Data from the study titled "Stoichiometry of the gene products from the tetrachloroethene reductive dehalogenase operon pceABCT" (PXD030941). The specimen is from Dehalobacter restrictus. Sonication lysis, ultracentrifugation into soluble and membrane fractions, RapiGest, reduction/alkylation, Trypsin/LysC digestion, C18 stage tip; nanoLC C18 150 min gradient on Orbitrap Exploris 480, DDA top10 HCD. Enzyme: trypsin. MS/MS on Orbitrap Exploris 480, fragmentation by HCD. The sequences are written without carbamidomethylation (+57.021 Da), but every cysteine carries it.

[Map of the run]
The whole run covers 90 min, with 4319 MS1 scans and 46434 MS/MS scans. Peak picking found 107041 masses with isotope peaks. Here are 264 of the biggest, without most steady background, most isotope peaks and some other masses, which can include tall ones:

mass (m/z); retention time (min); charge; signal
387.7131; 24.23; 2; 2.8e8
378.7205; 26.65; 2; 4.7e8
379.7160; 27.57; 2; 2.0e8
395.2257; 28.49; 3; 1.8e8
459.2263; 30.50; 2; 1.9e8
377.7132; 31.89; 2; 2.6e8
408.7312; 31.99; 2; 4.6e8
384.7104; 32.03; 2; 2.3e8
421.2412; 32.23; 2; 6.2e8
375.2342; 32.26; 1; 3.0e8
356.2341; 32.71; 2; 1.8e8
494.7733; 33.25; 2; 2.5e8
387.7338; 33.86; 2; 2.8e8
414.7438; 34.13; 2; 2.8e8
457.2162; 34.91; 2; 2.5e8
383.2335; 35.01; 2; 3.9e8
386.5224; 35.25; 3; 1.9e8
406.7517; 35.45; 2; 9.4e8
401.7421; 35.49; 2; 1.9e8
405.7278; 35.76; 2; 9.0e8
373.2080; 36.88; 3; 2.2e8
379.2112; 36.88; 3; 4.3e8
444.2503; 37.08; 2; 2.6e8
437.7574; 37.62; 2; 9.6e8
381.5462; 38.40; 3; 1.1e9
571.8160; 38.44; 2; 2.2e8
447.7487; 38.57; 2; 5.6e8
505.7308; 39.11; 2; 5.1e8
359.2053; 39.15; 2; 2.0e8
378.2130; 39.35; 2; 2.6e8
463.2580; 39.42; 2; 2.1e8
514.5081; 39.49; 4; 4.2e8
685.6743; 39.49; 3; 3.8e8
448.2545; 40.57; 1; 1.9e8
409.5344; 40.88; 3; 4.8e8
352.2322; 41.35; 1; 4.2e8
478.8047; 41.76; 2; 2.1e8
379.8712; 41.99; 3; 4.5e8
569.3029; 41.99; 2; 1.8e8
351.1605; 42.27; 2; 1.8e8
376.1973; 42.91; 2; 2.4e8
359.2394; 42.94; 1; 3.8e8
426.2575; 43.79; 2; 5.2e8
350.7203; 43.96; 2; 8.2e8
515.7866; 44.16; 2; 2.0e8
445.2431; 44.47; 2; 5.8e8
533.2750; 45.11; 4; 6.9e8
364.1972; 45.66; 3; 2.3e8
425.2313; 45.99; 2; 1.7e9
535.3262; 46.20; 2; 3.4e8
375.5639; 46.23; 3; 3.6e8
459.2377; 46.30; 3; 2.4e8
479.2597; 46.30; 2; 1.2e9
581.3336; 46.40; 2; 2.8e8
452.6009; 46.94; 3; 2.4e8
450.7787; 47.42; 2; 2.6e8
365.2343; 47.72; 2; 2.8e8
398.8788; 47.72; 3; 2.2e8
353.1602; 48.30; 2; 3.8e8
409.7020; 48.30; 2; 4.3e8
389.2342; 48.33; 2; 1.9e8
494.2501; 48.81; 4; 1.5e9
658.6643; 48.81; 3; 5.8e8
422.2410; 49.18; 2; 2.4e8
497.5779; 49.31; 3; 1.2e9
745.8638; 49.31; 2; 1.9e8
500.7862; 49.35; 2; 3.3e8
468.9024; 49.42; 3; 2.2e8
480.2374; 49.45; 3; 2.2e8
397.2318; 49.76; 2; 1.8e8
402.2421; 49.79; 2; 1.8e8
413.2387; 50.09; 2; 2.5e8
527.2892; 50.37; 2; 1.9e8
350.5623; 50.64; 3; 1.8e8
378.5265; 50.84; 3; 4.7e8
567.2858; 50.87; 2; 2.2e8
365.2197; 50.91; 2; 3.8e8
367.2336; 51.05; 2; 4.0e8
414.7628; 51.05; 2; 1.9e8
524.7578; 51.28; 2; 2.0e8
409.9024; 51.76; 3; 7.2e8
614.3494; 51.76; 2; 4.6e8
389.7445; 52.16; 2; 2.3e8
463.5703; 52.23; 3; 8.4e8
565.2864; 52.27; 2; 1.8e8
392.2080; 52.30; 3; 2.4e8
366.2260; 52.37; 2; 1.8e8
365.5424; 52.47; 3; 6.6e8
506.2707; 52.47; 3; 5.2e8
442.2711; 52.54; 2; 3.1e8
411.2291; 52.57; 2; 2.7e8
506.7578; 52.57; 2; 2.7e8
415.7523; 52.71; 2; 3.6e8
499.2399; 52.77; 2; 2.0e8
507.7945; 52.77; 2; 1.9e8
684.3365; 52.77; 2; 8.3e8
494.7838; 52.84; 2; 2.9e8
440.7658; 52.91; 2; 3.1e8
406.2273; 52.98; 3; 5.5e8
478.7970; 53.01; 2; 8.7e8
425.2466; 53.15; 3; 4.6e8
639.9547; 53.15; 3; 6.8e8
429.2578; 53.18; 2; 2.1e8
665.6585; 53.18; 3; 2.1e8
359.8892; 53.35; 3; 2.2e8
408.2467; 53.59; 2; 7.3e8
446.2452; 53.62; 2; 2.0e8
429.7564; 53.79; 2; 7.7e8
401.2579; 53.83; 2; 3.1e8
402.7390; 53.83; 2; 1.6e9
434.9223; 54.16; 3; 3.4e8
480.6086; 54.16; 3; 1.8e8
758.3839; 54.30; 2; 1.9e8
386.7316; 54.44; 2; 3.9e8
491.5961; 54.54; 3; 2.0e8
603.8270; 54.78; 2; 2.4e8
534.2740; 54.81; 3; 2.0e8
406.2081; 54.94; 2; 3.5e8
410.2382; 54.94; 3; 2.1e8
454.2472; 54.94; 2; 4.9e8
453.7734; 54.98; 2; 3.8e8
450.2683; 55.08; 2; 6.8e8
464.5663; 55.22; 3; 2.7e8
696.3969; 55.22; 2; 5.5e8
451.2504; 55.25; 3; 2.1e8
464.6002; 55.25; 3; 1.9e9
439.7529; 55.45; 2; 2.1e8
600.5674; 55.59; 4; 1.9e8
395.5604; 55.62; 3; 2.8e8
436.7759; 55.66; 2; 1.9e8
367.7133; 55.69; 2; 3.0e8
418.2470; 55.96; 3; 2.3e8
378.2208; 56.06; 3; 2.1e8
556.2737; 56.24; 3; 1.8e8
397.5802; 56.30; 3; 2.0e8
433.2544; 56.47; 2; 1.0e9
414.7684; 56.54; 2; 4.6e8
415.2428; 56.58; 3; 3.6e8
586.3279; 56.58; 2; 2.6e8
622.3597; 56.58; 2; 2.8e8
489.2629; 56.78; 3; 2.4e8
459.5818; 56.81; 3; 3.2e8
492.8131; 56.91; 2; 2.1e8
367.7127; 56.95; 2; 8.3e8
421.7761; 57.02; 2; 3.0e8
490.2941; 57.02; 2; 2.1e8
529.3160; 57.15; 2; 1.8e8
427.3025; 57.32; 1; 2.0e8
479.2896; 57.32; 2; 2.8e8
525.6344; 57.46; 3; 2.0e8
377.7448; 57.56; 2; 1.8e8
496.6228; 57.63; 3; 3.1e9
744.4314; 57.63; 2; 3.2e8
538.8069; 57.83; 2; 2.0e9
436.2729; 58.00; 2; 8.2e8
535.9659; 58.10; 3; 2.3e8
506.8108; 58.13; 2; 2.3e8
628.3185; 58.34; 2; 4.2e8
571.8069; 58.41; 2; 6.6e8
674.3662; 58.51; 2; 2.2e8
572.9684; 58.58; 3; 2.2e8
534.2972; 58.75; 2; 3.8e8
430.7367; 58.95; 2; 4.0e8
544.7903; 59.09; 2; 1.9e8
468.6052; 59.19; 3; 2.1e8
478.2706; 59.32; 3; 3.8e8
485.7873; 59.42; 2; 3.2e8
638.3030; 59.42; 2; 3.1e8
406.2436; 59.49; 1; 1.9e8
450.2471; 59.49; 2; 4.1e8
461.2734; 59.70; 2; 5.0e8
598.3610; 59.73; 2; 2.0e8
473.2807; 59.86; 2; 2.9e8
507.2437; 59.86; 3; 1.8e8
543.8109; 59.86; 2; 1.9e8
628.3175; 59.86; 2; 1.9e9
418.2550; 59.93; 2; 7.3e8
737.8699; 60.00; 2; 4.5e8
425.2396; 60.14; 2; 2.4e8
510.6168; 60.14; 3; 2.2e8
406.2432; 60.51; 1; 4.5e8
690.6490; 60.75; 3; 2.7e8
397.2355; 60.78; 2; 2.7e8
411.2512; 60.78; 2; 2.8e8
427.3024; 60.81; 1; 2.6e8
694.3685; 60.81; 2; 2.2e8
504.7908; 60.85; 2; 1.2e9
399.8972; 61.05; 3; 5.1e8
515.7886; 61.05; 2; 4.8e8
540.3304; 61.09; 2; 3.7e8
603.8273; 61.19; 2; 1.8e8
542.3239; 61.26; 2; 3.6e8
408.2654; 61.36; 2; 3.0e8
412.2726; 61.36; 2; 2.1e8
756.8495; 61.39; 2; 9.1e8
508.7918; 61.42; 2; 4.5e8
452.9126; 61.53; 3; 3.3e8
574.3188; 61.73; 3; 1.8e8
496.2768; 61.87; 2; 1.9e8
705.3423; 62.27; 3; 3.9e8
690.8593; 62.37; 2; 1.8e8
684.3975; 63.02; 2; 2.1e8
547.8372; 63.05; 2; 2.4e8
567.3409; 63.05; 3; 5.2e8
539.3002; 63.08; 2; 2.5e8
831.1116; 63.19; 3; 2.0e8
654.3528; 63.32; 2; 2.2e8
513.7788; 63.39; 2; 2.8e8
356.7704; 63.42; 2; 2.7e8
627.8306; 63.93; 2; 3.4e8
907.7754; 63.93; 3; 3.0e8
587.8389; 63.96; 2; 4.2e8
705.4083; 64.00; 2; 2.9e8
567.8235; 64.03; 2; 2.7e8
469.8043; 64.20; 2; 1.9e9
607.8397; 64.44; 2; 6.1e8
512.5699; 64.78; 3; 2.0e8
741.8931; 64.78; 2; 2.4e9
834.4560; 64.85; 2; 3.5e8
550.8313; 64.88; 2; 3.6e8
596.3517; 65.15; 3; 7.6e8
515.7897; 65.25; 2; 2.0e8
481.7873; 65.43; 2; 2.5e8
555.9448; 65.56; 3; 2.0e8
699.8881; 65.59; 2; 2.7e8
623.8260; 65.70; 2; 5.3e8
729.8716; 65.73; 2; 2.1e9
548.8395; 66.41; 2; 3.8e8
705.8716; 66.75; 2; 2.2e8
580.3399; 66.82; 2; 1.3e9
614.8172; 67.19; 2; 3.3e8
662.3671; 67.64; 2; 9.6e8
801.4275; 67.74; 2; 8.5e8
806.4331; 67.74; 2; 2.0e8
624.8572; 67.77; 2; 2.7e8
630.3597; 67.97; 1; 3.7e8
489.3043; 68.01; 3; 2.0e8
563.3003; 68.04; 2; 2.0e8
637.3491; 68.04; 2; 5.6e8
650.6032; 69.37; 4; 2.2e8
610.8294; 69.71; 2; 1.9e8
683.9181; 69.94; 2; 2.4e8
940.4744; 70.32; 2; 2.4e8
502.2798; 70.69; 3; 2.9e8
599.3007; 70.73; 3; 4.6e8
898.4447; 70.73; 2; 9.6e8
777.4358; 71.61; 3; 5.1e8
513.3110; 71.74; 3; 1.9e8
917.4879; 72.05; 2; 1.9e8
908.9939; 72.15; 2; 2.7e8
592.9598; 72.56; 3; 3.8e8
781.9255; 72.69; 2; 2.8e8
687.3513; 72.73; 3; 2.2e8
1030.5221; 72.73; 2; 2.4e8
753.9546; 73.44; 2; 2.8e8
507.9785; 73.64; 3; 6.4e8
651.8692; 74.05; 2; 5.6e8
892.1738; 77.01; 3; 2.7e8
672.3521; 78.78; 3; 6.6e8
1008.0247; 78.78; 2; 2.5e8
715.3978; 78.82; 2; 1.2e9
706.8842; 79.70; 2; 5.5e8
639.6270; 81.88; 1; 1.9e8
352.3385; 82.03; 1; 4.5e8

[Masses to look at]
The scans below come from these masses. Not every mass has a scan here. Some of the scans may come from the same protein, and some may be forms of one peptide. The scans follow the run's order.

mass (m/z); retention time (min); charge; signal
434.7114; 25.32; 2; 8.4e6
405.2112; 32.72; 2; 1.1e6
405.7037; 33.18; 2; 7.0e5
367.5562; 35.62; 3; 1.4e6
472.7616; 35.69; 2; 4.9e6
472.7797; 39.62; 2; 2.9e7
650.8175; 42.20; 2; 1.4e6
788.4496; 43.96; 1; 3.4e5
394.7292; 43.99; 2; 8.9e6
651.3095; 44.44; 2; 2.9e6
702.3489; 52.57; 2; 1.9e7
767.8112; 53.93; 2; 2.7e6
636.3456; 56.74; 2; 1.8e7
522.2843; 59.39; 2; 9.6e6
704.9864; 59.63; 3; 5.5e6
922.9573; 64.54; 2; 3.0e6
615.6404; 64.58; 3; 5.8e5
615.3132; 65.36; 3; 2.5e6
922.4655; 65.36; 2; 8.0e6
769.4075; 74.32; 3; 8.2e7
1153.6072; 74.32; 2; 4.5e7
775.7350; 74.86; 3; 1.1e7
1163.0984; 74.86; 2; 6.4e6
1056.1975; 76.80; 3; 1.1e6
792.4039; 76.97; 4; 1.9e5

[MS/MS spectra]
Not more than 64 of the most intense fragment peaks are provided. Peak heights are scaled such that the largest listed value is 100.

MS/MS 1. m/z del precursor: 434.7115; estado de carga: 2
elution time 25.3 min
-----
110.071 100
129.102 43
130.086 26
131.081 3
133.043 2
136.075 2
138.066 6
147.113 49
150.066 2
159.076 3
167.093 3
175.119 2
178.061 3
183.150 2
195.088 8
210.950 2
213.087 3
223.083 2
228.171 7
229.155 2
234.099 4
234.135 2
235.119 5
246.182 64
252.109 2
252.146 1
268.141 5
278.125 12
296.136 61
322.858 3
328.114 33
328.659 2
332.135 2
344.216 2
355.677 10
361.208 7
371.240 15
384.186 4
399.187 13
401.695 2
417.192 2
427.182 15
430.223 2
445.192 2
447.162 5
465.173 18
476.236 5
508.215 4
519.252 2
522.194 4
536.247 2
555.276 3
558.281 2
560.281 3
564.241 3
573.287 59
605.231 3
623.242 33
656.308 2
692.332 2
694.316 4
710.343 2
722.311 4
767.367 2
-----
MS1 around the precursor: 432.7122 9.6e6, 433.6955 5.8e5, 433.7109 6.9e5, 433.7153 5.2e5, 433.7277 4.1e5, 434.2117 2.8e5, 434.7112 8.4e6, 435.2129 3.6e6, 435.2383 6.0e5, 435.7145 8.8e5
Peptide call: TGHPDDVK
Match probability: 0.99
Could also be: nothing close
Marked peaks:
ion	m/z
immonium H	110.071
y1-H2O	129.102
y1-NH3	130.086
a2	131.081
y1	147.113
b2	159.076
int(GH-CO)	167.093
int(GH)	195.088
int(PD)	213.087
y2-H2O	228.171
y2-NH3	229.155
int(HP)	235.119
y2	246.182
a3	268.141
b3-H2O	278.125
b3	296.136
int(PDD)	328.114
y6(2+)	355.677
y3	361.208
y7(2+)	384.186
int(PDDV)	427.182
int(HPDD)	465.173
y4	476.236
b5	508.215
y5-H2O	555.276
y5	573.287
b6-H2O	605.231
b6	623.242
y6-H2O	692.332
a7	694.316
y6	710.343
b7	722.311
y7	767.367

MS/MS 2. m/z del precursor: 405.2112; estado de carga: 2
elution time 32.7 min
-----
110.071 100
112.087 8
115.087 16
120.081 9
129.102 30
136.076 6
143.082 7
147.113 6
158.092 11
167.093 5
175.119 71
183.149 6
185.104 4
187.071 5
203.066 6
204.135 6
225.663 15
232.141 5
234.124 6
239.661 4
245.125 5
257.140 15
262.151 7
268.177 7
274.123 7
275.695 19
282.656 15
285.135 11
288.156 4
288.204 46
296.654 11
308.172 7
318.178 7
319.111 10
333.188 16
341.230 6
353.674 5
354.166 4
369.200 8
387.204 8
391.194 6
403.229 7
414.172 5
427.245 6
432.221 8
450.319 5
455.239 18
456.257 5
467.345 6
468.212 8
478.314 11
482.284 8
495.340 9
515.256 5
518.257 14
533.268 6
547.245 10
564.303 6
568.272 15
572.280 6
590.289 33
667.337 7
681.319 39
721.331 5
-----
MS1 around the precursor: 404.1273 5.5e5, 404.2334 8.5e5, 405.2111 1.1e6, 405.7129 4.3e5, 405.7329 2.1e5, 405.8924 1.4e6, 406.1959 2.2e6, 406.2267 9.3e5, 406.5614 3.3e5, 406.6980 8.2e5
Peptide call: AAVSYNGK
Match probability: 0.90
Could also be: nothing close
Marked peaks:
ion	m/z
a2	115.087
y1-H2O	129.102
immonium Y	136.076
b2	143.082
y1	147.113
y2	204.135
y3	318.178
y5	568.272
y6	667.337
Another precursor seems to contribute: KRPLMGEAASR [z=3] - y1 175.119, y2 262.151, y3 333.188, b4 495.340, y5 533.268, y6 590.289, y7 721.331

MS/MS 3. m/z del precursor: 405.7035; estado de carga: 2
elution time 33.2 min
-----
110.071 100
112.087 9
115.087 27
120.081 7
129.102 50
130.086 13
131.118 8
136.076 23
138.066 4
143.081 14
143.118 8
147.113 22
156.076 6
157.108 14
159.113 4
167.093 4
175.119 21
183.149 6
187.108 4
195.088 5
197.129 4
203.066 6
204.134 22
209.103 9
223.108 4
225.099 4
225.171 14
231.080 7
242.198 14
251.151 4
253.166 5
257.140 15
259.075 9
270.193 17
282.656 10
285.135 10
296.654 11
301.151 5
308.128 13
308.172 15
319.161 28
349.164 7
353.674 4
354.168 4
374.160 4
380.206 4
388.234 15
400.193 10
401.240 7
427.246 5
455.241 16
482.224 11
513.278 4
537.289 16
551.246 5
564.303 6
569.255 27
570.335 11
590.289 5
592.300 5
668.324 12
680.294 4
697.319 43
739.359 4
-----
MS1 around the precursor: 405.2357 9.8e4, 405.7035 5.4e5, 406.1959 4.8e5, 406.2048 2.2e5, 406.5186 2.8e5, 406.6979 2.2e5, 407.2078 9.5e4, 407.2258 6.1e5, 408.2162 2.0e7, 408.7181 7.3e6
Relative to scan 2, the neutral mass is about 0.98 Da heavier. The peaks in common include that scan's b2, y1 and y2. Moved by the same mass: scan 2's y3 to 319.161, y5 to 569.255, y6 to 668.324.
Peptide call: AAVSYN[Deamidated]GK
Match probability: 0.99
Could also be: nothing close
Marked peaks:
ion	m/z
a2	115.087
y1-H2O	129.102
y1-NH3	130.086
immonium Y	136.076
b2	143.081
y1	147.113
y2-NH3	187.108
y2	204.134
y5(2+)	285.135
y3-H2O	301.151
y3	319.161
y4	482.224
y5-H2O	551.246
y5	569.255
y6	668.324
y7	739.359

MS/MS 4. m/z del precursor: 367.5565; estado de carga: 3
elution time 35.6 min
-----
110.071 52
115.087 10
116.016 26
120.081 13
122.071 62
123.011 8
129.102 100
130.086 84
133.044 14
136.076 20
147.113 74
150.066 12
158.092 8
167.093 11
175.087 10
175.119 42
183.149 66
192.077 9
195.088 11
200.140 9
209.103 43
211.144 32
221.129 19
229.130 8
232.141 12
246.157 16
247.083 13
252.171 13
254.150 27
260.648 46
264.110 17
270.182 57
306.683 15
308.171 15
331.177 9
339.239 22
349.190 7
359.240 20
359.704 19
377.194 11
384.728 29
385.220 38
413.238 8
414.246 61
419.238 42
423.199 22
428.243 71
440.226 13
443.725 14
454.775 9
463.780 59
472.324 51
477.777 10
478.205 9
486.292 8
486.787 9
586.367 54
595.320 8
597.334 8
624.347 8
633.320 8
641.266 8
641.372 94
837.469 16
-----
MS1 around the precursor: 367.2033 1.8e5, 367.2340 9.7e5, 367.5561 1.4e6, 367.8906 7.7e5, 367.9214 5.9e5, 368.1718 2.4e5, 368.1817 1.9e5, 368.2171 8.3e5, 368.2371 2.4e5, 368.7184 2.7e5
Peptide call: RRGLEVGSVK
Match probability: 0.70
Could also be: nothing close
Marked peaks:
ion	m/z
y1-H2O	129.102
y1-NH3	130.086
y1	147.113
b5(2+)	306.683
b7(2+)	384.728
b8-H2O(2+)	419.238
b8(2+)	428.243
b9(2+)	477.777
b8-H2O	837.469

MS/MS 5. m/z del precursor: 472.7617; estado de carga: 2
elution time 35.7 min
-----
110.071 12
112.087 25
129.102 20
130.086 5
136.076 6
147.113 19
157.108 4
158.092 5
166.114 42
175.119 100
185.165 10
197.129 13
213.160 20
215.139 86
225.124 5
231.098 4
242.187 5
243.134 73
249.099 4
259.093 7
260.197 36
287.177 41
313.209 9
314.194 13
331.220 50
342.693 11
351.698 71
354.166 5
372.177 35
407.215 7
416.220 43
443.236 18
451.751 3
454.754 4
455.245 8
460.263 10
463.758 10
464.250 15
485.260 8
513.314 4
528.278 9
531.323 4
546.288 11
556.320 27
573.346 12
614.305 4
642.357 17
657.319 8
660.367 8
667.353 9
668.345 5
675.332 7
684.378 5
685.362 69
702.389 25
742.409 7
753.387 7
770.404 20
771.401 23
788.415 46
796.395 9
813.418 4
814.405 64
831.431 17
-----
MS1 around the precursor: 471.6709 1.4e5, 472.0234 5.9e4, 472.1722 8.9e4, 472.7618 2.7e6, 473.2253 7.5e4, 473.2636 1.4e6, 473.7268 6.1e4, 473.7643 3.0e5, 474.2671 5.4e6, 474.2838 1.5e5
Peptide call: LEELERR
Match probability: 0.99
Could also be: nothing close
Marked peaks:
ion	m/z
immonium R-NH3	112.087
y1-H2O	157.108
y1-NH3	158.092
y1	175.119
a2	215.139
b2-H2O	225.124
int(EE-CO)	231.098
b2	243.134
int(EE)	259.093
y4(2+)	287.177
y2-H2O	313.209
y2-NH3	314.194
y2	331.220
y5-H2O(2+)	342.693
y5(2+)	351.698
b3-H2O	354.166
b3	372.177
y6-H2O(2+)	407.215
y6(2+)	416.220
y3-NH3	443.236
y3	460.263
precursor-H2O(2+)	463.758
precursor-NH3(2+)	464.250
b4	485.260
int(ELER)	528.278
y4-NH3	556.320
y4	573.346
b5	614.305
y5-H2O	684.378
y5-NH3	685.362
y5	702.389
a6	742.409
b6	770.404
y6-H2O	813.418
y6-NH3	814.405
y6	831.431

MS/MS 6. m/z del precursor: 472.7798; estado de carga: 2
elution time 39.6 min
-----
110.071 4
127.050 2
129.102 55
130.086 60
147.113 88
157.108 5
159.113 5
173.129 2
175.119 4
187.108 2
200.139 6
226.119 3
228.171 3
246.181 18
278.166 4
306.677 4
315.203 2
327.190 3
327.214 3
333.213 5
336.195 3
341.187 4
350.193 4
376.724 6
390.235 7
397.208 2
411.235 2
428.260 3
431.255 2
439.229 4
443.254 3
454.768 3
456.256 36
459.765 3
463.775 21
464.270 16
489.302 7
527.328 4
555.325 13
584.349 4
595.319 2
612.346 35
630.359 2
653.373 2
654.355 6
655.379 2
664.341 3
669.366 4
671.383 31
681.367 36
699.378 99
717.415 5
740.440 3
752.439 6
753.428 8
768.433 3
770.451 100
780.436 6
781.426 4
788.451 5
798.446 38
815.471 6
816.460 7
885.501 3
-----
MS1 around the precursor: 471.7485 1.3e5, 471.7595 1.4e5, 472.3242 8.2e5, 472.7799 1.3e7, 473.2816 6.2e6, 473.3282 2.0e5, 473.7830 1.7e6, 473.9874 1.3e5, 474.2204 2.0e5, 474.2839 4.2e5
Peptide call: RGLEVGSVK
Match probability: 0.99
Could also be: nothing close
Marked peaks:
ion	m/z
y1-H2O	129.102
y1-NH3	130.086
y1	147.113
y4-NH3(2+)	187.108
y2-H2O	228.171
y2	246.181
b5(2+)	278.166
b6(2+)	306.677
y3-H2O	315.203
b3	327.214
y3	333.213
b7-H2O(2+)	341.187
b7(2+)	350.193
y4	390.235
a4	428.260
b4-NH3	439.229
b4	456.256
precursor-H2O(2+)	463.775
precursor-NH3(2+)	464.270
y5	489.302
a5	527.328
b5	555.325
a6	584.349
b6-NH3	595.319
b6	612.346
a7	671.383
b7-H2O	681.367
b7	699.378
a8	770.451
b8-H2O	780.436
b8-NH3	781.426
y8	788.451
b8	798.446

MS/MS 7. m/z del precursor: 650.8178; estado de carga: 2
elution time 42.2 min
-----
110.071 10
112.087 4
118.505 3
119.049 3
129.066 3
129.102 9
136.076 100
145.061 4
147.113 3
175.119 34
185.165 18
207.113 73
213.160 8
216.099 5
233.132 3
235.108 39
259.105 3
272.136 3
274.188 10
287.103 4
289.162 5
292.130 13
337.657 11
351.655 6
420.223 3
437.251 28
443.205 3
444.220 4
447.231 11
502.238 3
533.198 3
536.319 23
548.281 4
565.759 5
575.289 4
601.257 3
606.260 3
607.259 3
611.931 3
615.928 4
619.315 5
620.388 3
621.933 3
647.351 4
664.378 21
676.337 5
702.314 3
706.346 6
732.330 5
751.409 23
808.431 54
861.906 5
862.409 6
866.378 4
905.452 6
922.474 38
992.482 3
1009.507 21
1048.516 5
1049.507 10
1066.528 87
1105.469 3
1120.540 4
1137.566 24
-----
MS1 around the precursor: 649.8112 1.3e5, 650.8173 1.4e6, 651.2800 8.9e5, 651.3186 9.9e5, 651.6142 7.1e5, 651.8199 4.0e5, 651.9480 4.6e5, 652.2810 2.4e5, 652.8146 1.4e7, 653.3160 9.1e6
Peptide call: YAGSNGSQVYVR
Match probability: 0.99
Could also be: nothing close
Marked peaks:
ion	m/z
immonium R-NH3	112.087
int(AG)	129.066
immonium Y	136.076
int(GS)	145.061
y1	175.119
a2	207.113
int(SQ)	216.099
b2	235.108
int(GSN)	259.105
y2	274.188
b3	292.130
y3-NH3	420.223
y3	437.251
b6-NH3	533.198
y4	536.319
y5-NH3	647.351
y5	664.378
y6	751.409
y7	808.431
y8-NH3	905.452
y8	922.474
y9-NH3	992.482
y9	1009.507
y10-H2O	1048.516
y10-NH3	1049.507
y10	1066.528
y11-NH3	1120.540
y11	1137.566

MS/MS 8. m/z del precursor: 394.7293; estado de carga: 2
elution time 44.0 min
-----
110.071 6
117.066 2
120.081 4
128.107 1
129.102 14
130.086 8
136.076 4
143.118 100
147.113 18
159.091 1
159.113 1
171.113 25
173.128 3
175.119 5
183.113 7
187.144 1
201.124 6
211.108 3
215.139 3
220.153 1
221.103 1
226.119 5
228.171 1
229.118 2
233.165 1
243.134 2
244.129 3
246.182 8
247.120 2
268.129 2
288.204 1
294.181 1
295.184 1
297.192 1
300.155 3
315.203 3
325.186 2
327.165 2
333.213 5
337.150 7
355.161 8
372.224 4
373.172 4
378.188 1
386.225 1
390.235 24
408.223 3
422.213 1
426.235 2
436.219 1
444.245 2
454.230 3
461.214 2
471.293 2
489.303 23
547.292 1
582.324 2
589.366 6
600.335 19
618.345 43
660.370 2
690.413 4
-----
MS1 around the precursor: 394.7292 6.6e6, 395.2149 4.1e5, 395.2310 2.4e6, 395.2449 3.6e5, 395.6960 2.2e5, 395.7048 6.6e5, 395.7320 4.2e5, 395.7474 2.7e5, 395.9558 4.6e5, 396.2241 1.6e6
Relative to scan 6, the neutral mass is about 156.10 Da lighter. Recurring here: that scan's y1, y2, y3, y4 and y5. Moved by the same mass: scan 6's b3 to 171.113 (b2 here), b4 to 300.155 (b3 here).
Peptide call: GLEVGSVK
Match probability: 0.95
Could also be: nothing close
Marked peaks:
ion	m/z
y1-H2O	129.102
y1-NH3	130.086
a2	143.118
y1	147.113
b2	171.113
int(EV-CO)	201.124
int(EV-H2O)	211.108
int(LE-CO)	215.139
int(VGS-H2O)	226.119
y2-H2O	228.171
int(EV)	229.118
int(LE)	243.134
int(VGS)	244.129
y2	246.182
b3	300.155
y3-H2O	315.203
y3	333.213
y4-H2O	372.224
int(EVGS)	373.172
y4	390.235
y5-H2O	471.293
y5	489.303
y6-H2O	600.335
y6	618.345

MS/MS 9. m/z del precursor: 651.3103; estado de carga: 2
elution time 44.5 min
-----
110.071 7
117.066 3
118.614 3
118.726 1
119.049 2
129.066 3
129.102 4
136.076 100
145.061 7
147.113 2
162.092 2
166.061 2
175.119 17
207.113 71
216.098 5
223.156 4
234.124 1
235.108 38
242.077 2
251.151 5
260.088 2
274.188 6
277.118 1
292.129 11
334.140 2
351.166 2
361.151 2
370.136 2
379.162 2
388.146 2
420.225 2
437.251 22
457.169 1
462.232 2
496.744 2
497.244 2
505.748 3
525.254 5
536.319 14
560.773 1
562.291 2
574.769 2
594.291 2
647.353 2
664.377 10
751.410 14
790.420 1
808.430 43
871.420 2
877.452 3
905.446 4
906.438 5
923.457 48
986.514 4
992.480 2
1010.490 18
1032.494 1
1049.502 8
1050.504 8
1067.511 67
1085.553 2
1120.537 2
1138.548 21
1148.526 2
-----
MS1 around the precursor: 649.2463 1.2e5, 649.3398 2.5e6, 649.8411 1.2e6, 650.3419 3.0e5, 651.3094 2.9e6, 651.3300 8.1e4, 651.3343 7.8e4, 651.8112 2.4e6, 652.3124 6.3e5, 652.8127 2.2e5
Compared with scan 7, the neutral mass is about 0.98 Da heavier. The peaks in common include scan 7's b3, y1, y2, y3, y4, y5, y6 and y7. Shifted by that mass: that scan's y8 to 923.457, y9 to 1010.490, y10 to 1067.511, y11 to 1138.548.
Peptide call: YAGSN[Deamidated]GSQVYVR
Match probability: 0.99
Could also be: nothing close
Marked peaks:
ion	m/z
int(GS-CO)	117.066
int(AG)	129.066
immonium Y	136.076
int(GS)	145.061
y1	175.119
a2	207.113
int(SQ)	216.098
b2	235.108
int(GSN[Deamidated]-H2O)	242.077
int(GSN[Deamidated])	260.088
y2	274.188
b3	292.129
a4	351.166
b4-H2O	361.151
b4	379.162
int(N[Deamidated]GSQ)	388.146
y3-NH3	420.225
y3	437.251
y8(2+)	462.232
y9-H2O(2+)	496.744
y9-H2O(2+)+i	497.244
y9(2+)	505.748
y10-H2O(2+)	525.254
y4	536.319
y11-H2O(2+)	560.773
y5-NH3	647.353
y5	664.377
y6	751.410
y7-H2O	790.420
y7	808.430
y8-H2O	905.446
y8-NH3	906.438
y8	923.457
y9-H2O	992.480
y9	1010.490
y10-H2O	1049.502
y10-H2O+i	1050.504
y10	1067.511
y11-H2O	1120.537
y11	1138.548

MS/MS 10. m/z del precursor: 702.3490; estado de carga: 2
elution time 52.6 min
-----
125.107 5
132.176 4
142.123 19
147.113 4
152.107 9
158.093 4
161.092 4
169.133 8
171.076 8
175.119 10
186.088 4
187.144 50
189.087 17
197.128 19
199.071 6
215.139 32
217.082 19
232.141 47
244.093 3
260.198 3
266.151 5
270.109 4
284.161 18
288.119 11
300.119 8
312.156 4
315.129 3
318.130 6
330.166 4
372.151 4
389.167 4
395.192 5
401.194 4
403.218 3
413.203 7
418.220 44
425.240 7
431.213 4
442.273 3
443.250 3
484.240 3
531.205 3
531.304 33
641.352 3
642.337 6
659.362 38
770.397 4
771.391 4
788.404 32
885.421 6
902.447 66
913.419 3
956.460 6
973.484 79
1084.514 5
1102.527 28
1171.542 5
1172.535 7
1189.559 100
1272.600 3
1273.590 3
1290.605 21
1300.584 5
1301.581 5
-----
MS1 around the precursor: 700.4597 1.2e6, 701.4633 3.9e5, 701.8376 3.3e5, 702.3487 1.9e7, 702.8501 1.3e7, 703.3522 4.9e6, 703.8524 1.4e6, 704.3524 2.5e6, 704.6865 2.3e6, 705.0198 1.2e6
Peptide call: LTSEANEQLWGR
Match probability: 0.99
Could also be: nothing close
Marked peaks:
ion	m/z
y1-NH3	158.093
int(TS-CO)	161.092
int(TS-H2O)	171.076
y1	175.119
int(AN)	186.088
a2	187.144
int(TS)	189.087
b2-H2O	197.128
int(SE-H2O)	199.071
b2	215.139
int(SE)	217.082
y2	232.141
int(NE)	244.093
int(SEA-H2O)	270.109
b3-H2O	284.161
int(SEA)	288.119
int(TSE-H2O)	300.119
int(EAN)	315.129
int(TSE)	318.130
int(NEQ)	372.151
int(TSEA)	389.167
y3-NH3	401.194
a4	403.218
b4-H2O	413.203
y3	418.220
b4	431.213
b5-H2O	484.240
y4	531.304
y5-NH3	642.337
y5	659.362
y6-H2O	770.397
y6	788.404
y7-NH3	885.421
y7	902.447
y8-NH3	956.460
y8	973.484
y9-H2O	1084.514
y9	1102.527
y10-H2O	1171.542
y10	1189.559
y11-H2O	1272.600
y11-NH3	1273.590
y11	1290.605

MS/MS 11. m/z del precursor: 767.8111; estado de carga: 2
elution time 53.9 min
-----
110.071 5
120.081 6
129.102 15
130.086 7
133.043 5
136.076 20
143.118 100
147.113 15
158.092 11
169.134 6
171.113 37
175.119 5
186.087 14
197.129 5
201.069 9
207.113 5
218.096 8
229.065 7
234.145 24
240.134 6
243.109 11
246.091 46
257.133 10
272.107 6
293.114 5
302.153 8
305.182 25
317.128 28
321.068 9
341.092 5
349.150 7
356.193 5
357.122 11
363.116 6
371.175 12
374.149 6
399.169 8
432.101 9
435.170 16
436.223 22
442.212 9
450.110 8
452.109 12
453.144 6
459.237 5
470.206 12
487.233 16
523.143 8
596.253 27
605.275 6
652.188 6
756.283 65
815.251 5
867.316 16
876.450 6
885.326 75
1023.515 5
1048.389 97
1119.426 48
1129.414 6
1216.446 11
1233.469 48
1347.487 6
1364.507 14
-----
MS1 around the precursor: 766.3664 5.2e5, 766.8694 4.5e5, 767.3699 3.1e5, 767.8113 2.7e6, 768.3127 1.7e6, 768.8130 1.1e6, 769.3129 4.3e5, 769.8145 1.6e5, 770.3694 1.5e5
Peptide call: GIMNAYECCMASK
Match probability: 0.99
Could also be: nothing close
Marked peaks:
ion	m/z
y1-H2O	129.102
y1-NH3	130.086
immonium C(cam)	133.043
immonium Y	136.076
a2	143.118
y1	147.113
int(NA-CO)	158.092
b2	171.113
int(NA)	186.087
int(MN-CO)	218.096
y2	234.145
int(MN)	246.091
int(YE)	293.114
b3	302.153
y3	305.182
int(MNA)	317.128
int(CC)	321.068
int(NAY)	349.150
int(CMA)	363.116
b4-NH3	399.169
int(ECC-H2O)	432.101
y4	436.223
int(ECC)	450.110
int(CCM)	452.109
int(YEC)	453.144
a5	459.237
b5-NH3	470.206
b5	487.233
int(CCMA)	523.143
y5	596.253
y6	756.283
y7-H2O	867.316
y7	885.326
y8	1048.389
y9	1119.426
y10-NH3	1216.446
y10	1233.469
y11-NH3	1347.487
y11	1364.507

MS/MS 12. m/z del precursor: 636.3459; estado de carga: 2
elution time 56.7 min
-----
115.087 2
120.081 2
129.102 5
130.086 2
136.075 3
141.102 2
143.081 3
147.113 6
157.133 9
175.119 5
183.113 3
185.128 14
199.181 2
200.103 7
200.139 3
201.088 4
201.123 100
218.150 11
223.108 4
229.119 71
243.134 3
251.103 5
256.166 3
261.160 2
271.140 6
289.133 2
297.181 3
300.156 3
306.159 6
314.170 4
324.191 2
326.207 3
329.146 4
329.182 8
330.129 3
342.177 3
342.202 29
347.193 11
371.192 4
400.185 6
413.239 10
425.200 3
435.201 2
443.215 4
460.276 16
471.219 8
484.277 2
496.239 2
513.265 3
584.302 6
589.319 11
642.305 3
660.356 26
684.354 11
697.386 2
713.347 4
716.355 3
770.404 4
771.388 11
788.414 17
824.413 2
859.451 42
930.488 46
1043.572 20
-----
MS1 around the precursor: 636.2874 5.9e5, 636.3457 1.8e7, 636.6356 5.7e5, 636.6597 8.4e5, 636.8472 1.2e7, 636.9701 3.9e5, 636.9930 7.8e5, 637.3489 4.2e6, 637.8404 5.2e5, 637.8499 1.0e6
Peptide call: DILAAQAEIEAK
Match probability: 0.99
Could also be: nothing close
Marked peaks:
ion	m/z
int(AA-CO)	115.087
y1-H2O	129.102
y1-NH3	130.086
int(AA)	143.081
y1	147.113
int(LA-CO)	157.133
int(LA)	185.128
int(AQ)	200.103
y2-H2O	200.139
int(AE)	201.088
a2	201.123
y2	218.150
b2	229.119
int(EI)	243.134
int(LAA)	256.166
int(AAQ)	271.140
int(AEI)	314.170
b3-H2O	324.191
int(QAE)	329.146
y3-H2O	329.182
int(AAQA)	342.177
b3	342.202
y3	347.193
int(AQAE)	400.185
b4	413.239
int(AEIE)	443.215
y4	460.276
b5	484.277
y5	589.319
y6	660.356
y7-H2O	770.404
y7-NH3	771.388
y7	788.414
y8	859.451
y9	930.488
y10	1043.572

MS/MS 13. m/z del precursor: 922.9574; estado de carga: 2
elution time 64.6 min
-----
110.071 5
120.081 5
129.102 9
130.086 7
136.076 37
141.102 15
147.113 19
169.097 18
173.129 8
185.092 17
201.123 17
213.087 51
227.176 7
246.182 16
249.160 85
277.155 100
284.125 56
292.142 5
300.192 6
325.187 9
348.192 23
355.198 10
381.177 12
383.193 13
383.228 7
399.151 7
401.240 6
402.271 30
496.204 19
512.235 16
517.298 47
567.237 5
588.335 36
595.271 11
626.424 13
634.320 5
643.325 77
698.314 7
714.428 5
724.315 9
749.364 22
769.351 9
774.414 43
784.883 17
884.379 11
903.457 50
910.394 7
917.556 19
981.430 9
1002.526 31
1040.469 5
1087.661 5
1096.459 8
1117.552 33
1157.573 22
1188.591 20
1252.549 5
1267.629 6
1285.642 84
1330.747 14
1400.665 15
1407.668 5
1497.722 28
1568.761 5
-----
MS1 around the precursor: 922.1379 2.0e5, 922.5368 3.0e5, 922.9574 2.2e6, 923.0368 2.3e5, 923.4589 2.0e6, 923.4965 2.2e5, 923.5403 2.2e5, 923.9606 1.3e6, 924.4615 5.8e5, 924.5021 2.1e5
Peptide call: LYAPDPADVEWAN[Deamidated]GVVK
Match probability: 0.99
Could also be: nothing close
Marked peaks:
ion	m/z
y1-H2O	129.102
y1-NH3	130.086
immonium Y	136.076
int(AP-CO)	141.102
y1	147.113
int(AP)	169.097
int(PD-CO)	185.092
int(PD)	213.087
y2	246.182
a2	249.160
b2	277.155
int(APD)	284.125
b3	348.192
int(APDP)	381.177
int(PADV)	383.193
int(DPAD)	399.151
y4	402.271
int(PDPAD)	496.204
int(PADVE)	512.235
y5	517.298
y6	588.335
int(PDPADV)	595.271
y12-H2O(2+)	634.320
y12(2+)	643.325
int(PADVEW)	698.314
y14(2+)	749.364
y7	774.414
y15(2+)	784.883
y8	903.457
y9	1002.526
y10	1117.552
y11	1188.591
y12-H2O	1267.629
y12	1285.642
y13	1400.665
y14	1497.722
y15	1568.761

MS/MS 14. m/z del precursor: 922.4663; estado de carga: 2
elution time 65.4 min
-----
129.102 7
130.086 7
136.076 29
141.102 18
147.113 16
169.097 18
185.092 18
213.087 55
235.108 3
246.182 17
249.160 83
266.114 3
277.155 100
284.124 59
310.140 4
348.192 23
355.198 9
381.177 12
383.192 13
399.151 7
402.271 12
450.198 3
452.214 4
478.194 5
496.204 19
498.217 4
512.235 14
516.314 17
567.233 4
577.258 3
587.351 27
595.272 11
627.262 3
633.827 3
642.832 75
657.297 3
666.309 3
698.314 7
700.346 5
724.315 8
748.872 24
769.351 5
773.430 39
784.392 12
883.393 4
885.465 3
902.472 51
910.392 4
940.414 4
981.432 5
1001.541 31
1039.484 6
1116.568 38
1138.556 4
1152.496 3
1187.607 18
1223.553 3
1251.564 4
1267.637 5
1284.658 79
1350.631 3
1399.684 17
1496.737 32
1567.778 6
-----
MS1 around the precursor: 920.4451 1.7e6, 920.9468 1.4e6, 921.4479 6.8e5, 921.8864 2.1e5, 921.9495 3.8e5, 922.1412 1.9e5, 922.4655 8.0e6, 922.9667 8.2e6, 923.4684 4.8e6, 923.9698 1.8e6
Against scan 13, the neutral mass is about 0.98 Da lighter. Recurring here: that scan's b2, b3, y1, y2 and y4. Shifted by that mass: scan 13's y5 to 516.314, y6 to 587.351, y7 to 773.430, y8 to 902.472, y9 to 1001.541.
Peptide call: LYAPDPADVEWANGVVK
Match probability: 0.99
Could also be: nothing close
Marked peaks:
ion	m/z
y1-H2O	129.102
y1-NH3	130.086
immonium Y	136.076
int(AP-CO)	141.102
y1	147.113
int(AP)	169.097
int(PD-CO)	185.092
int(PD)	213.087
int(YA)	235.108
y2	246.182
a2	249.160
b2	277.155
int(APD)	284.124
int(PDP)	310.140
b3	348.192
int(APDP)	381.177
int(PADV)	383.192
int(DPAD)	399.151
y4	402.271
int(PDPAD)	496.204
int(PADVE)	512.235
y5	516.314
y6	587.351
int(PDPADV)	595.272
y12-H2O(2+)	633.827
y12(2+)	642.832
int(PADVEW)	698.314
y13(2+)	700.346
y14(2+)	748.872
y7	773.430
y15(2+)	784.392
y8	902.472
y9	1001.541
y10	1116.568
y11	1187.607
y12-NH3	1267.637
y12	1284.658
y13	1399.684
y14	1496.737
y15	1567.778

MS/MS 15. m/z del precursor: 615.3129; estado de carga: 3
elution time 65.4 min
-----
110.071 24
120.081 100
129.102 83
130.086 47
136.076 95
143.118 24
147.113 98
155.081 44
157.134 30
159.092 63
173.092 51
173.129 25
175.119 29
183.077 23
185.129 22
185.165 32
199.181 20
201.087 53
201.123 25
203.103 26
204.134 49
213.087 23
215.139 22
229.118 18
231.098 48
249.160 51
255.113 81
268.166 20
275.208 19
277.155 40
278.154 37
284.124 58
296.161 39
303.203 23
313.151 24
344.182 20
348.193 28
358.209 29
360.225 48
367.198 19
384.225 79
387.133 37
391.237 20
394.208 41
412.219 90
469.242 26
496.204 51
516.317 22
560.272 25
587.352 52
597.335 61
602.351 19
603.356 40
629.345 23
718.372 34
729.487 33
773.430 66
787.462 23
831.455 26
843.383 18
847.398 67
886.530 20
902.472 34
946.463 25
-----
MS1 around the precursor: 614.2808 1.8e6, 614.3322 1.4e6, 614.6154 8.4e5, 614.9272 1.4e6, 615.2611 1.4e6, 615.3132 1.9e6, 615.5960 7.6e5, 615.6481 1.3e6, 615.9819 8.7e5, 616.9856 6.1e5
The same neutral mass as scan 14, in a different charge state and at about the same time. The peaks in common include that scan's b2, b3, y1, y5, y6, y7 and y8.
Peptide call: LYAPDPADVEWANGVVK
Match probability: 0.99
Could also be: nothing close
Marked peaks:
ion	m/z
y1-H2O	129.102
y1-NH3	130.086
immonium Y	136.076
y1	147.113
immonium W	159.092
y3(2+)	173.129
a2	249.160
b2	277.155
int(APD)	284.124
b3	348.193
int(PDPAD)	496.204
y5	516.317
b5	560.272
y6	587.352
y7	773.430
b8	843.383
y8	902.472

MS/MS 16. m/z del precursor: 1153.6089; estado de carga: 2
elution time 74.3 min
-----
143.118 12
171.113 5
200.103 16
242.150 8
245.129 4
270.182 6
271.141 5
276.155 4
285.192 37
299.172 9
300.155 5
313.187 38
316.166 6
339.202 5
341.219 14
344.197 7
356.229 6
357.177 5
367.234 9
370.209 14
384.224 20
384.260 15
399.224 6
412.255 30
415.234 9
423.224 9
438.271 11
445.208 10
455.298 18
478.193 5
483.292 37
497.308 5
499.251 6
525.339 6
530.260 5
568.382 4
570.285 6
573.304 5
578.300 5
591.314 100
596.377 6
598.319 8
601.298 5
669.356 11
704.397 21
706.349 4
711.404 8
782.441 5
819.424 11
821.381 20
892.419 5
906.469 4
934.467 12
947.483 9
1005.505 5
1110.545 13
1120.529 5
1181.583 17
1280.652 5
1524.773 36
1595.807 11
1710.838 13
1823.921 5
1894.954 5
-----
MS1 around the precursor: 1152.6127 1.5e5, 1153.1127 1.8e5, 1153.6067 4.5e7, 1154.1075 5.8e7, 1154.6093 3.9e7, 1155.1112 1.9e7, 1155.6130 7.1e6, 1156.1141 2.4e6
Peptide call: AAGIVAIDAPFVAYQDIPAFEK
Match probability: 0.99
Could also be: nothing close
Marked peaks:
ion	m/z
int(GI-CO)	143.118
int(GI)	171.113
b3	200.103
int(AGI)	242.150
int(PF)	245.129
int(GIV)	270.182
y2	276.155
a4	285.192
int(AID)	300.155
b4	313.187
int(APF)	316.166
int(AGIV)	341.219
int(PFV)	344.197
int(QDI)	357.177
a5	384.260
int(VAID)	399.224
b5	412.255
int(APFV)	415.234
y3	423.224
int(PAFE)	445.208
a6	455.298
int(AYQD)	478.193
b6	483.292
a7	568.382
y5-H2O	573.304
int(PFVAY)	578.300
y5	591.314
b7	596.377
y6	704.397
b8	711.404
b9	782.441
y7	819.424
y8	947.483
y9	1110.545
y10	1181.583
y11	1280.652
y13	1524.773
y14	1595.807
y15	1710.838
y16	1823.921
y17	1894.954

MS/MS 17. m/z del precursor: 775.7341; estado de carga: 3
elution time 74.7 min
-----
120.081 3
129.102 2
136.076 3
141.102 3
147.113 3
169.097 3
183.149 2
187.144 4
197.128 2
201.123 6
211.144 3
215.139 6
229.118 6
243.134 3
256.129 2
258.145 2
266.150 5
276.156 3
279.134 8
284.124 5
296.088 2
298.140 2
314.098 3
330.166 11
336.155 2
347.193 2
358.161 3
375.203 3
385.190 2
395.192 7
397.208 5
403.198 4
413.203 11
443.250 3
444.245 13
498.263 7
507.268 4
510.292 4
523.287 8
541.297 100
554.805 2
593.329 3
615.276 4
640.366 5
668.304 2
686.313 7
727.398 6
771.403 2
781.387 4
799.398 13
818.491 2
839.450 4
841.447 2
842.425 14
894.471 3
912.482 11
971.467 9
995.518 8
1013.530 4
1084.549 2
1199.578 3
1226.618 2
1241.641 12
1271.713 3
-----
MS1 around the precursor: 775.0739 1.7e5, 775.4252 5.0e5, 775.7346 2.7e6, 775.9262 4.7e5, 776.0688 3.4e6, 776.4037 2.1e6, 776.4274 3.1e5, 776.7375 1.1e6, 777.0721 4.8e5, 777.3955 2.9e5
Peptide call: APSFPADIITLDLEDSVPPAEK
Match probability: 0.99
Could also be: nothing close
Marked peaks:
ion	m/z
immonium F	120.081
y1-H2O	129.102
a2	141.102
y1	147.113
b2	169.097
int(IT-CO)	187.144
int(VP)	197.128
int(DI-CO)	201.123
int(IT)	215.139
int(DI)	229.118
int(LE)	243.134
b3	256.129
y2-H2O	258.145
int(PPA)	266.150
y2	276.156
int(PAD)	284.124
int(PAE)	298.140
y3-NH3	330.166
y3	347.193
int(DLE)	358.161
a4	375.203
b4-H2O	385.190
int(PPAE)	395.192
int(PADI)	397.208
b4	403.198
y8-NH3(2+)	413.203
int(DIIT)	443.250
y4	444.245
int(PADII)	510.292
y5-H2O	523.287
y5	541.297
int(PSFPAD)	615.276
y6	640.366
b7-H2O	668.304
b7	686.313
y7	727.398
a8	771.403
b8-H2O	781.387
b8	799.398
y8	842.425
b9-H2O	894.471
b9	912.482
y9	971.467
b10-H2O	995.518
b10	1013.530
y10	1084.549
y11	1199.578
b12	1241.641

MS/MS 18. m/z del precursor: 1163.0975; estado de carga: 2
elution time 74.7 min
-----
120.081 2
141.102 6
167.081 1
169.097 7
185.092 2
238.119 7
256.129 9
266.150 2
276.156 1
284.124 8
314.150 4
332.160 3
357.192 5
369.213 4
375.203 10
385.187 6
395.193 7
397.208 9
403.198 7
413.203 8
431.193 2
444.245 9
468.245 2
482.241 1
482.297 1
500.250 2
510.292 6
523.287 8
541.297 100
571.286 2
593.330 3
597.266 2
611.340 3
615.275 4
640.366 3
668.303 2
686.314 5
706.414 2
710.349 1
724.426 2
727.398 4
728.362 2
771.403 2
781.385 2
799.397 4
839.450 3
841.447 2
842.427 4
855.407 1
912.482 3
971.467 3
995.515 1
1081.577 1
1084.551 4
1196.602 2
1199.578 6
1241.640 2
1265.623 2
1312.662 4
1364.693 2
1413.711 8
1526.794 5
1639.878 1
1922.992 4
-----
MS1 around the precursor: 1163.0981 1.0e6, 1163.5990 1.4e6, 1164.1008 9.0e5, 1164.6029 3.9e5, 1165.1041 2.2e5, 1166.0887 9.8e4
Same neutral mass as scan 17, in a different charge state and at about the same time. Recurring here: scan 17's y4, y5, y6, y7, y8, y9, y10 and y11.
Peptide call: APSFPADIITLDLEDSVPPAEK
Match probability: 0.99
Could also be: nothing close
Marked peaks:
ion	m/z
immonium F	120.081
a2	141.102
int(PS-H2O)	167.081
b2	169.097
int(PS)	185.092
b3-H2O	238.119
b3	256.129
int(PPA)	266.150
y2	276.156
int(PAD)	284.124
int(PSF-H2O)	314.150
int(PSF)	332.160
a4	375.203
b4-H2O	385.187
int(PPAE)	395.193
int(PADI)	397.208
b4	403.198
int(FPAD)	431.193
y4	444.245
b5-H2O	482.241
b5	500.250
int(PADII)	510.292
y5-H2O	523.287
y5	541.297
b6	571.286
int(PADIIT)	611.340
int(PSFPAD)	615.275
y6	640.366
b7-H2O	668.303
b7	686.314
y7	727.398
a8	771.403
b8-H2O	781.385
b8	799.397
y8	842.427
b9	912.482
y9	971.467
b10-H2O	995.515
y10	1084.551
y11	1199.578
b12	1241.640
y12	1312.662
y13	1413.711
y14	1526.794
y15	1639.878
y18	1922.992

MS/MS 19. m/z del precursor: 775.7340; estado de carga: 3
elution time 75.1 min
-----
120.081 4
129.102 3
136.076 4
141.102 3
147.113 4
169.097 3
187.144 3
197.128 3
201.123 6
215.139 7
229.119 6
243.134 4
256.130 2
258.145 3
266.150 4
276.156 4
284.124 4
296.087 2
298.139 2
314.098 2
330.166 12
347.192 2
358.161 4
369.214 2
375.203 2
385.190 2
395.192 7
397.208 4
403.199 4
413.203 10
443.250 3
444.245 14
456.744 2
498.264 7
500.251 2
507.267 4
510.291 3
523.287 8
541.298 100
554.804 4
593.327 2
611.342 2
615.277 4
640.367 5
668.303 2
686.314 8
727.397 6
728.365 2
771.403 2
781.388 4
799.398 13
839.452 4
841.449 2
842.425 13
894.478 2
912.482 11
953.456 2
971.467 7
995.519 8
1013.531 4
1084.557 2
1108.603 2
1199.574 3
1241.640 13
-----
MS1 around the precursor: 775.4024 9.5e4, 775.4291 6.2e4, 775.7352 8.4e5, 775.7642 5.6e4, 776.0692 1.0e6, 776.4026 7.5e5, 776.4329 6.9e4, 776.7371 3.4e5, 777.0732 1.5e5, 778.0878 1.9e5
Same neutral mass as scan 18, in a different charge state and at about the same time. The peaks in common include that scan's y4, y5, y6, y7, y8, y9, y10 and y11.
Peptide call: APSFPADIITLDLEDSVPPAEK
Match probability: 0.98
Could also be: nothing close
Marked peaks:
ion	m/z
immonium F	120.081
y1-H2O	129.102
a2	141.102
y1	147.113
b2	169.097
int(IT-CO)	187.144
int(VP)	197.128
int(DI-CO)	201.123
int(IT)	215.139
int(DI)	229.119
int(LE)	243.134
b3	256.130
y2-H2O	258.145
int(PPA)	266.150
y2	276.156
int(PAD)	284.124
int(PAE)	298.139
y3-NH3	330.166
y3	347.192
int(DLE)	358.161
a4	375.203
b4-H2O	385.190
int(PPAE)	395.192
int(PADI)	397.208
b4	403.199
y8-NH3(2+)	413.203
int(DIIT)	443.250
y4	444.245
b5	500.251
int(PADII)	510.291
y5-H2O	523.287
y5	541.298
int(PADIIT)	611.342
int(PSFPAD)	615.277
y6	640.367
b7-H2O	668.303
b7	686.314
y7	727.397
a8	771.403
b8-H2O	781.388
b8	799.398
y8	842.425
b9-H2O	894.478
b9	912.482
y9-H2O	953.456
y9	971.467
b10-H2O	995.519
b10	1013.531
y10	1084.557
b11-H2O	1108.603
y11	1199.574
b12	1241.640

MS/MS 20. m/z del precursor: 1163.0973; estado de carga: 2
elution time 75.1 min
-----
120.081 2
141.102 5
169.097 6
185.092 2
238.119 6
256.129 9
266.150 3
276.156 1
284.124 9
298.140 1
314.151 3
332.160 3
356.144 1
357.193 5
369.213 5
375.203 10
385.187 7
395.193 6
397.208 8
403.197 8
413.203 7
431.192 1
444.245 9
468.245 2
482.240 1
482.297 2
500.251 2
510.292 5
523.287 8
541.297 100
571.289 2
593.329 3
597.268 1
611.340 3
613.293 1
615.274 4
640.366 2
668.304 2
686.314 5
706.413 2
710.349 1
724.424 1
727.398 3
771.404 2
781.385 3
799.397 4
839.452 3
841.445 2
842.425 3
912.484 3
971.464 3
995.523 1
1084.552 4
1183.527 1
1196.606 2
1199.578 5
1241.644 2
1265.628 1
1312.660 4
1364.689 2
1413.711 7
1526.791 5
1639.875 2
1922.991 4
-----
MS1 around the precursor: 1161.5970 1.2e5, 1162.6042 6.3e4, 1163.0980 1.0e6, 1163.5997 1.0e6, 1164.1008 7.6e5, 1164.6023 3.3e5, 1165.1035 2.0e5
Same neutral mass as scan 19, in a different charge state and at about the same time. Recurring here: scan 19's y4, y5, y6, y7, y8, y9, y10 and y11.
Peptide call: APSFPADIITLDLEDSVPPAEK
Match probability: 0.99
Could also be: nothing close
Marked peaks:
ion	m/z
immonium F	120.081
a2	141.102
b2	169.097
int(PS)	185.092
b3-H2O	238.119
b3	256.129
int(PPA)	266.150
y2	276.156
int(PAD)	284.124
int(PAE)	298.140
int(PSF-H2O)	314.151
int(PSF)	332.160
a4	375.203
b4-H2O	385.187
int(PPAE)	395.193
int(PADI)	397.208
b4	403.197
int(FPAD)	431.192
y4	444.245
b5-H2O	482.240
b5	500.251
int(PADII)	510.292
y5-H2O	523.287
y5	541.297
b6	571.289
int(PADIIT)	611.340
int(PSFPAD)	615.274
y6	640.366
b7-H2O	668.304
b7	686.314
y7	727.398
a8	771.404
b8-H2O	781.385
b8	799.397
y8	842.425
b9	912.484
y9	971.464
b10-H2O	995.523
y10	1084.552
y11	1199.578
b12	1241.644
y12	1312.660
y13	1413.711
y14	1526.791
y15	1639.875
y18	1922.991

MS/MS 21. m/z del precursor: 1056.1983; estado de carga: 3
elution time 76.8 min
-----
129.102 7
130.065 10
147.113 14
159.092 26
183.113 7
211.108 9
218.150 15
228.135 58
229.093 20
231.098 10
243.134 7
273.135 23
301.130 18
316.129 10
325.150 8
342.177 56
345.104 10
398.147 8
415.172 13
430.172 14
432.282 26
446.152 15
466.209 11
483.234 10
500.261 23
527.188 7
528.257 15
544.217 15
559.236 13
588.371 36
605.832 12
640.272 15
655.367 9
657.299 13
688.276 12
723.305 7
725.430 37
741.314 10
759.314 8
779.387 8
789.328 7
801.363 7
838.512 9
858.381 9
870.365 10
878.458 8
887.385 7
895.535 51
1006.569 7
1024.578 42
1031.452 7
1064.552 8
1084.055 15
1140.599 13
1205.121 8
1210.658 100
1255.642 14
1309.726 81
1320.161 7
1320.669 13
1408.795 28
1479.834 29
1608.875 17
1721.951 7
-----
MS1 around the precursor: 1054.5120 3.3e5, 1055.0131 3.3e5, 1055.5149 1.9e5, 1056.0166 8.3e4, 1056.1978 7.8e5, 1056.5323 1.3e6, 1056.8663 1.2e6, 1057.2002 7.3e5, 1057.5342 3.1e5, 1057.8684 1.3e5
Peptide call: INNWETELTNDDLEAVVWEGLHGVTLAK
Match probability: 0.99
Could also be: nothing close
Marked peaks:
ion	m/z
y1-H2O	129.102
y1	147.113
immonium W	159.092
b2-NH3	211.108
y2	218.150
b2	228.135
int(NN)	229.093
int(ET)	231.098
int(EL)	243.134
int(NW-CO)	273.135
int(NW)	301.130
int(WE)	316.129
b3-NH3	325.150
b3	342.177
int(NDD)	345.104
int(NNW)	415.172
int(NWE)	430.172
y4	432.282
int(TNDD)	446.152
a4	500.261
b4	528.257
int(NNWE)	544.217
y6	588.371
y11(2+)	605.832
b5-NH3	640.272
y12(2+)	655.367
b5	657.299
y7	725.430
b6-NH3	741.314
y8	838.512
b7-NH3	870.365
b7	887.385
y9	895.535
y10-H2O	1006.569
y10	1024.578
y20(2+)	1084.055
y21(2+)	1140.599
y22(2+)	1205.121
y11	1210.658
y23(2+)	1255.642
y12	1309.726
y24(2+)	1320.161
y24(2+)+i	1320.669
y13	1408.795
y14	1479.834
y15	1608.875
y16	1721.951

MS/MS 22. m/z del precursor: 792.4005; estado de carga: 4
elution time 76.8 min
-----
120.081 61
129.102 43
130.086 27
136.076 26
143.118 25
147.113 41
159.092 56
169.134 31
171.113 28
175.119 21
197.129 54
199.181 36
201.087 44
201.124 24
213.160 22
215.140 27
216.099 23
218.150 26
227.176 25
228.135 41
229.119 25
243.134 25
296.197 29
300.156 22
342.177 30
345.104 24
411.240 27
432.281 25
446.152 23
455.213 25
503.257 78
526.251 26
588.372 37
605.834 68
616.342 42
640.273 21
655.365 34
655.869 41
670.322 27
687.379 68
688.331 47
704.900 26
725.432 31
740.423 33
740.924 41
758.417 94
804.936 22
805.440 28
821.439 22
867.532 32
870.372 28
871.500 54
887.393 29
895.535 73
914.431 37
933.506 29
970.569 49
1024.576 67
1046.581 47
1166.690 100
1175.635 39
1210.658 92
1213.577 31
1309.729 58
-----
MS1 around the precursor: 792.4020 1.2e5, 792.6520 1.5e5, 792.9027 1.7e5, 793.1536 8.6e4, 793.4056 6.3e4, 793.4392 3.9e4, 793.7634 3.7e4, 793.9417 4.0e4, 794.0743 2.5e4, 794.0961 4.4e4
Same neutral mass as scan 21, at another charge and at about the same time. The peaks in common include scan 21's y6, y7, y9, y10, y11, y11(2+), y12 and y12(2+).
Peptide call: INNWETELTNDDLEAVVWEGLHGVTLAK
Match probability: 0.99
Could also be: nothing close
Marked peaks:
ion	m/z
y1-H2O	129.102
y1-NH3	130.086
y1	147.113
immonium W	159.092
y2-NH3	201.124
y2	218.150
b2	228.135
int(EAV)	300.156
b3	342.177
int(NDD)	345.104
y4	432.281
int(TNDD)	446.152
y6	588.372
y11(2+)	605.834
b5-NH3	640.273
y12(2+)	655.365
y12(2+)+i	655.869
y13(2+)	704.900
y7	725.432
y14(2+)	740.423
y14(2+)+i	740.924
y15(2+)	804.936
y15(2+)+i	805.440
b7-NH3	870.372
b7	887.393
y9	895.535
y10	1024.576
y11	1210.658
y12	1309.729

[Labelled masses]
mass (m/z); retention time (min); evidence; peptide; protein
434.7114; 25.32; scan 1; TGHPDDVK; CoA ester lyase (A0A857DIJ0)
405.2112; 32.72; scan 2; AAVSYNGK; CoA ester lyase (A0A857DIJ0)
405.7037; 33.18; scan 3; AAVSYN[Deamidated]GK; CoA ester lyase (A0A857DIJ0)
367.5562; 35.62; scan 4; RRGLEVGSVK (uncertain); CoA ester lyase (A0A857DIJ0), if the peptide is right
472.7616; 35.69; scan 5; LEELERR; CoA ester lyase (A0A857DIJ0)
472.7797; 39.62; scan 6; RGLEVGSVK; CoA ester lyase (A0A857DIJ0)
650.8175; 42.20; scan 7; YAGSNGSQVYVR; CoA ester lyase (A0A857DIJ0)
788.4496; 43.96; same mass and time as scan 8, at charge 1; GLEVGSVK; CoA ester lyase (A0A857DIJ0)
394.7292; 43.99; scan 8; GLEVGSVK; CoA ester lyase (A0A857DIJ0)
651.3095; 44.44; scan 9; YAGSN[Deamidated]GSQVYVR; CoA ester lyase (A0A857DIJ0)
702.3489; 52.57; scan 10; LTSEANEQLWGR; CoA ester lyase (A0A857DIJ0)
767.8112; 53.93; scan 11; GIMNAYECCMASK; CoA ester lyase (A0A857DIJ0)
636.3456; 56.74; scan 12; DILAAQAEIEAK; CoA ester lyase (A0A857DIJ0)
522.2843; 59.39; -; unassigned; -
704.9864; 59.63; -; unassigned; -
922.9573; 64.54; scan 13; LYAPDPADVEWAN[Deamidated]GVVK; CoA ester lyase (A0A857DIJ0)
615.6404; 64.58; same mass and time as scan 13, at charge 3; LYAPDPADVEWAN[Deamidated]GVVK; CoA ester lyase (A0A857DIJ0)
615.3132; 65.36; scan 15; LYAPDPADVEWANGVVK; CoA ester lyase (A0A857DIJ0)
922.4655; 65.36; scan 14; LYAPDPADVEWANGVVK; CoA ester lyase (A0A857DIJ0)
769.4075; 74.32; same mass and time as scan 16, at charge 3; AAGIVAIDAPFVAYQDIPAFEK; CoA ester lyase (A0A857DIJ0)
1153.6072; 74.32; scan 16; AAGIVAIDAPFVAYQDIPAFEK; CoA ester lyase (A0A857DIJ0)
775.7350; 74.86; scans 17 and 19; APSFPADIITLDLEDSVPPAEK; CoA ester lyase (A0A857DIJ0)
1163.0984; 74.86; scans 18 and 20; APSFPADIITLDLEDSVPPAEK; CoA ester lyase (A0A857DIJ0)
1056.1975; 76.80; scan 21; INNWETELTNDDLEAVVWEGLHGVTLAK; CoA ester lyase (A0A857DIJ0)
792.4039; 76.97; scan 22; INNWETELTNDDLEAVVWEGLHGVTLAK; CoA ester lyase (A0A857DIJ0)

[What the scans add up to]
- Scans 1, 2, 3, 5, 6, 7, 8, 9, 10, 11, 12, 13, 14, 15, 16, 17, 18, 19, 20, 21 and 22: 13 peptides of CoA ester lyase (GQ588_06385, A0A857DIJ0). These scans cover residues 21-42, 55-102, 108-123, 133-145, 165-176, 185-206, 233-249, 261-268 and 280-291 of its 293 residues. Scan 4 may belong here too.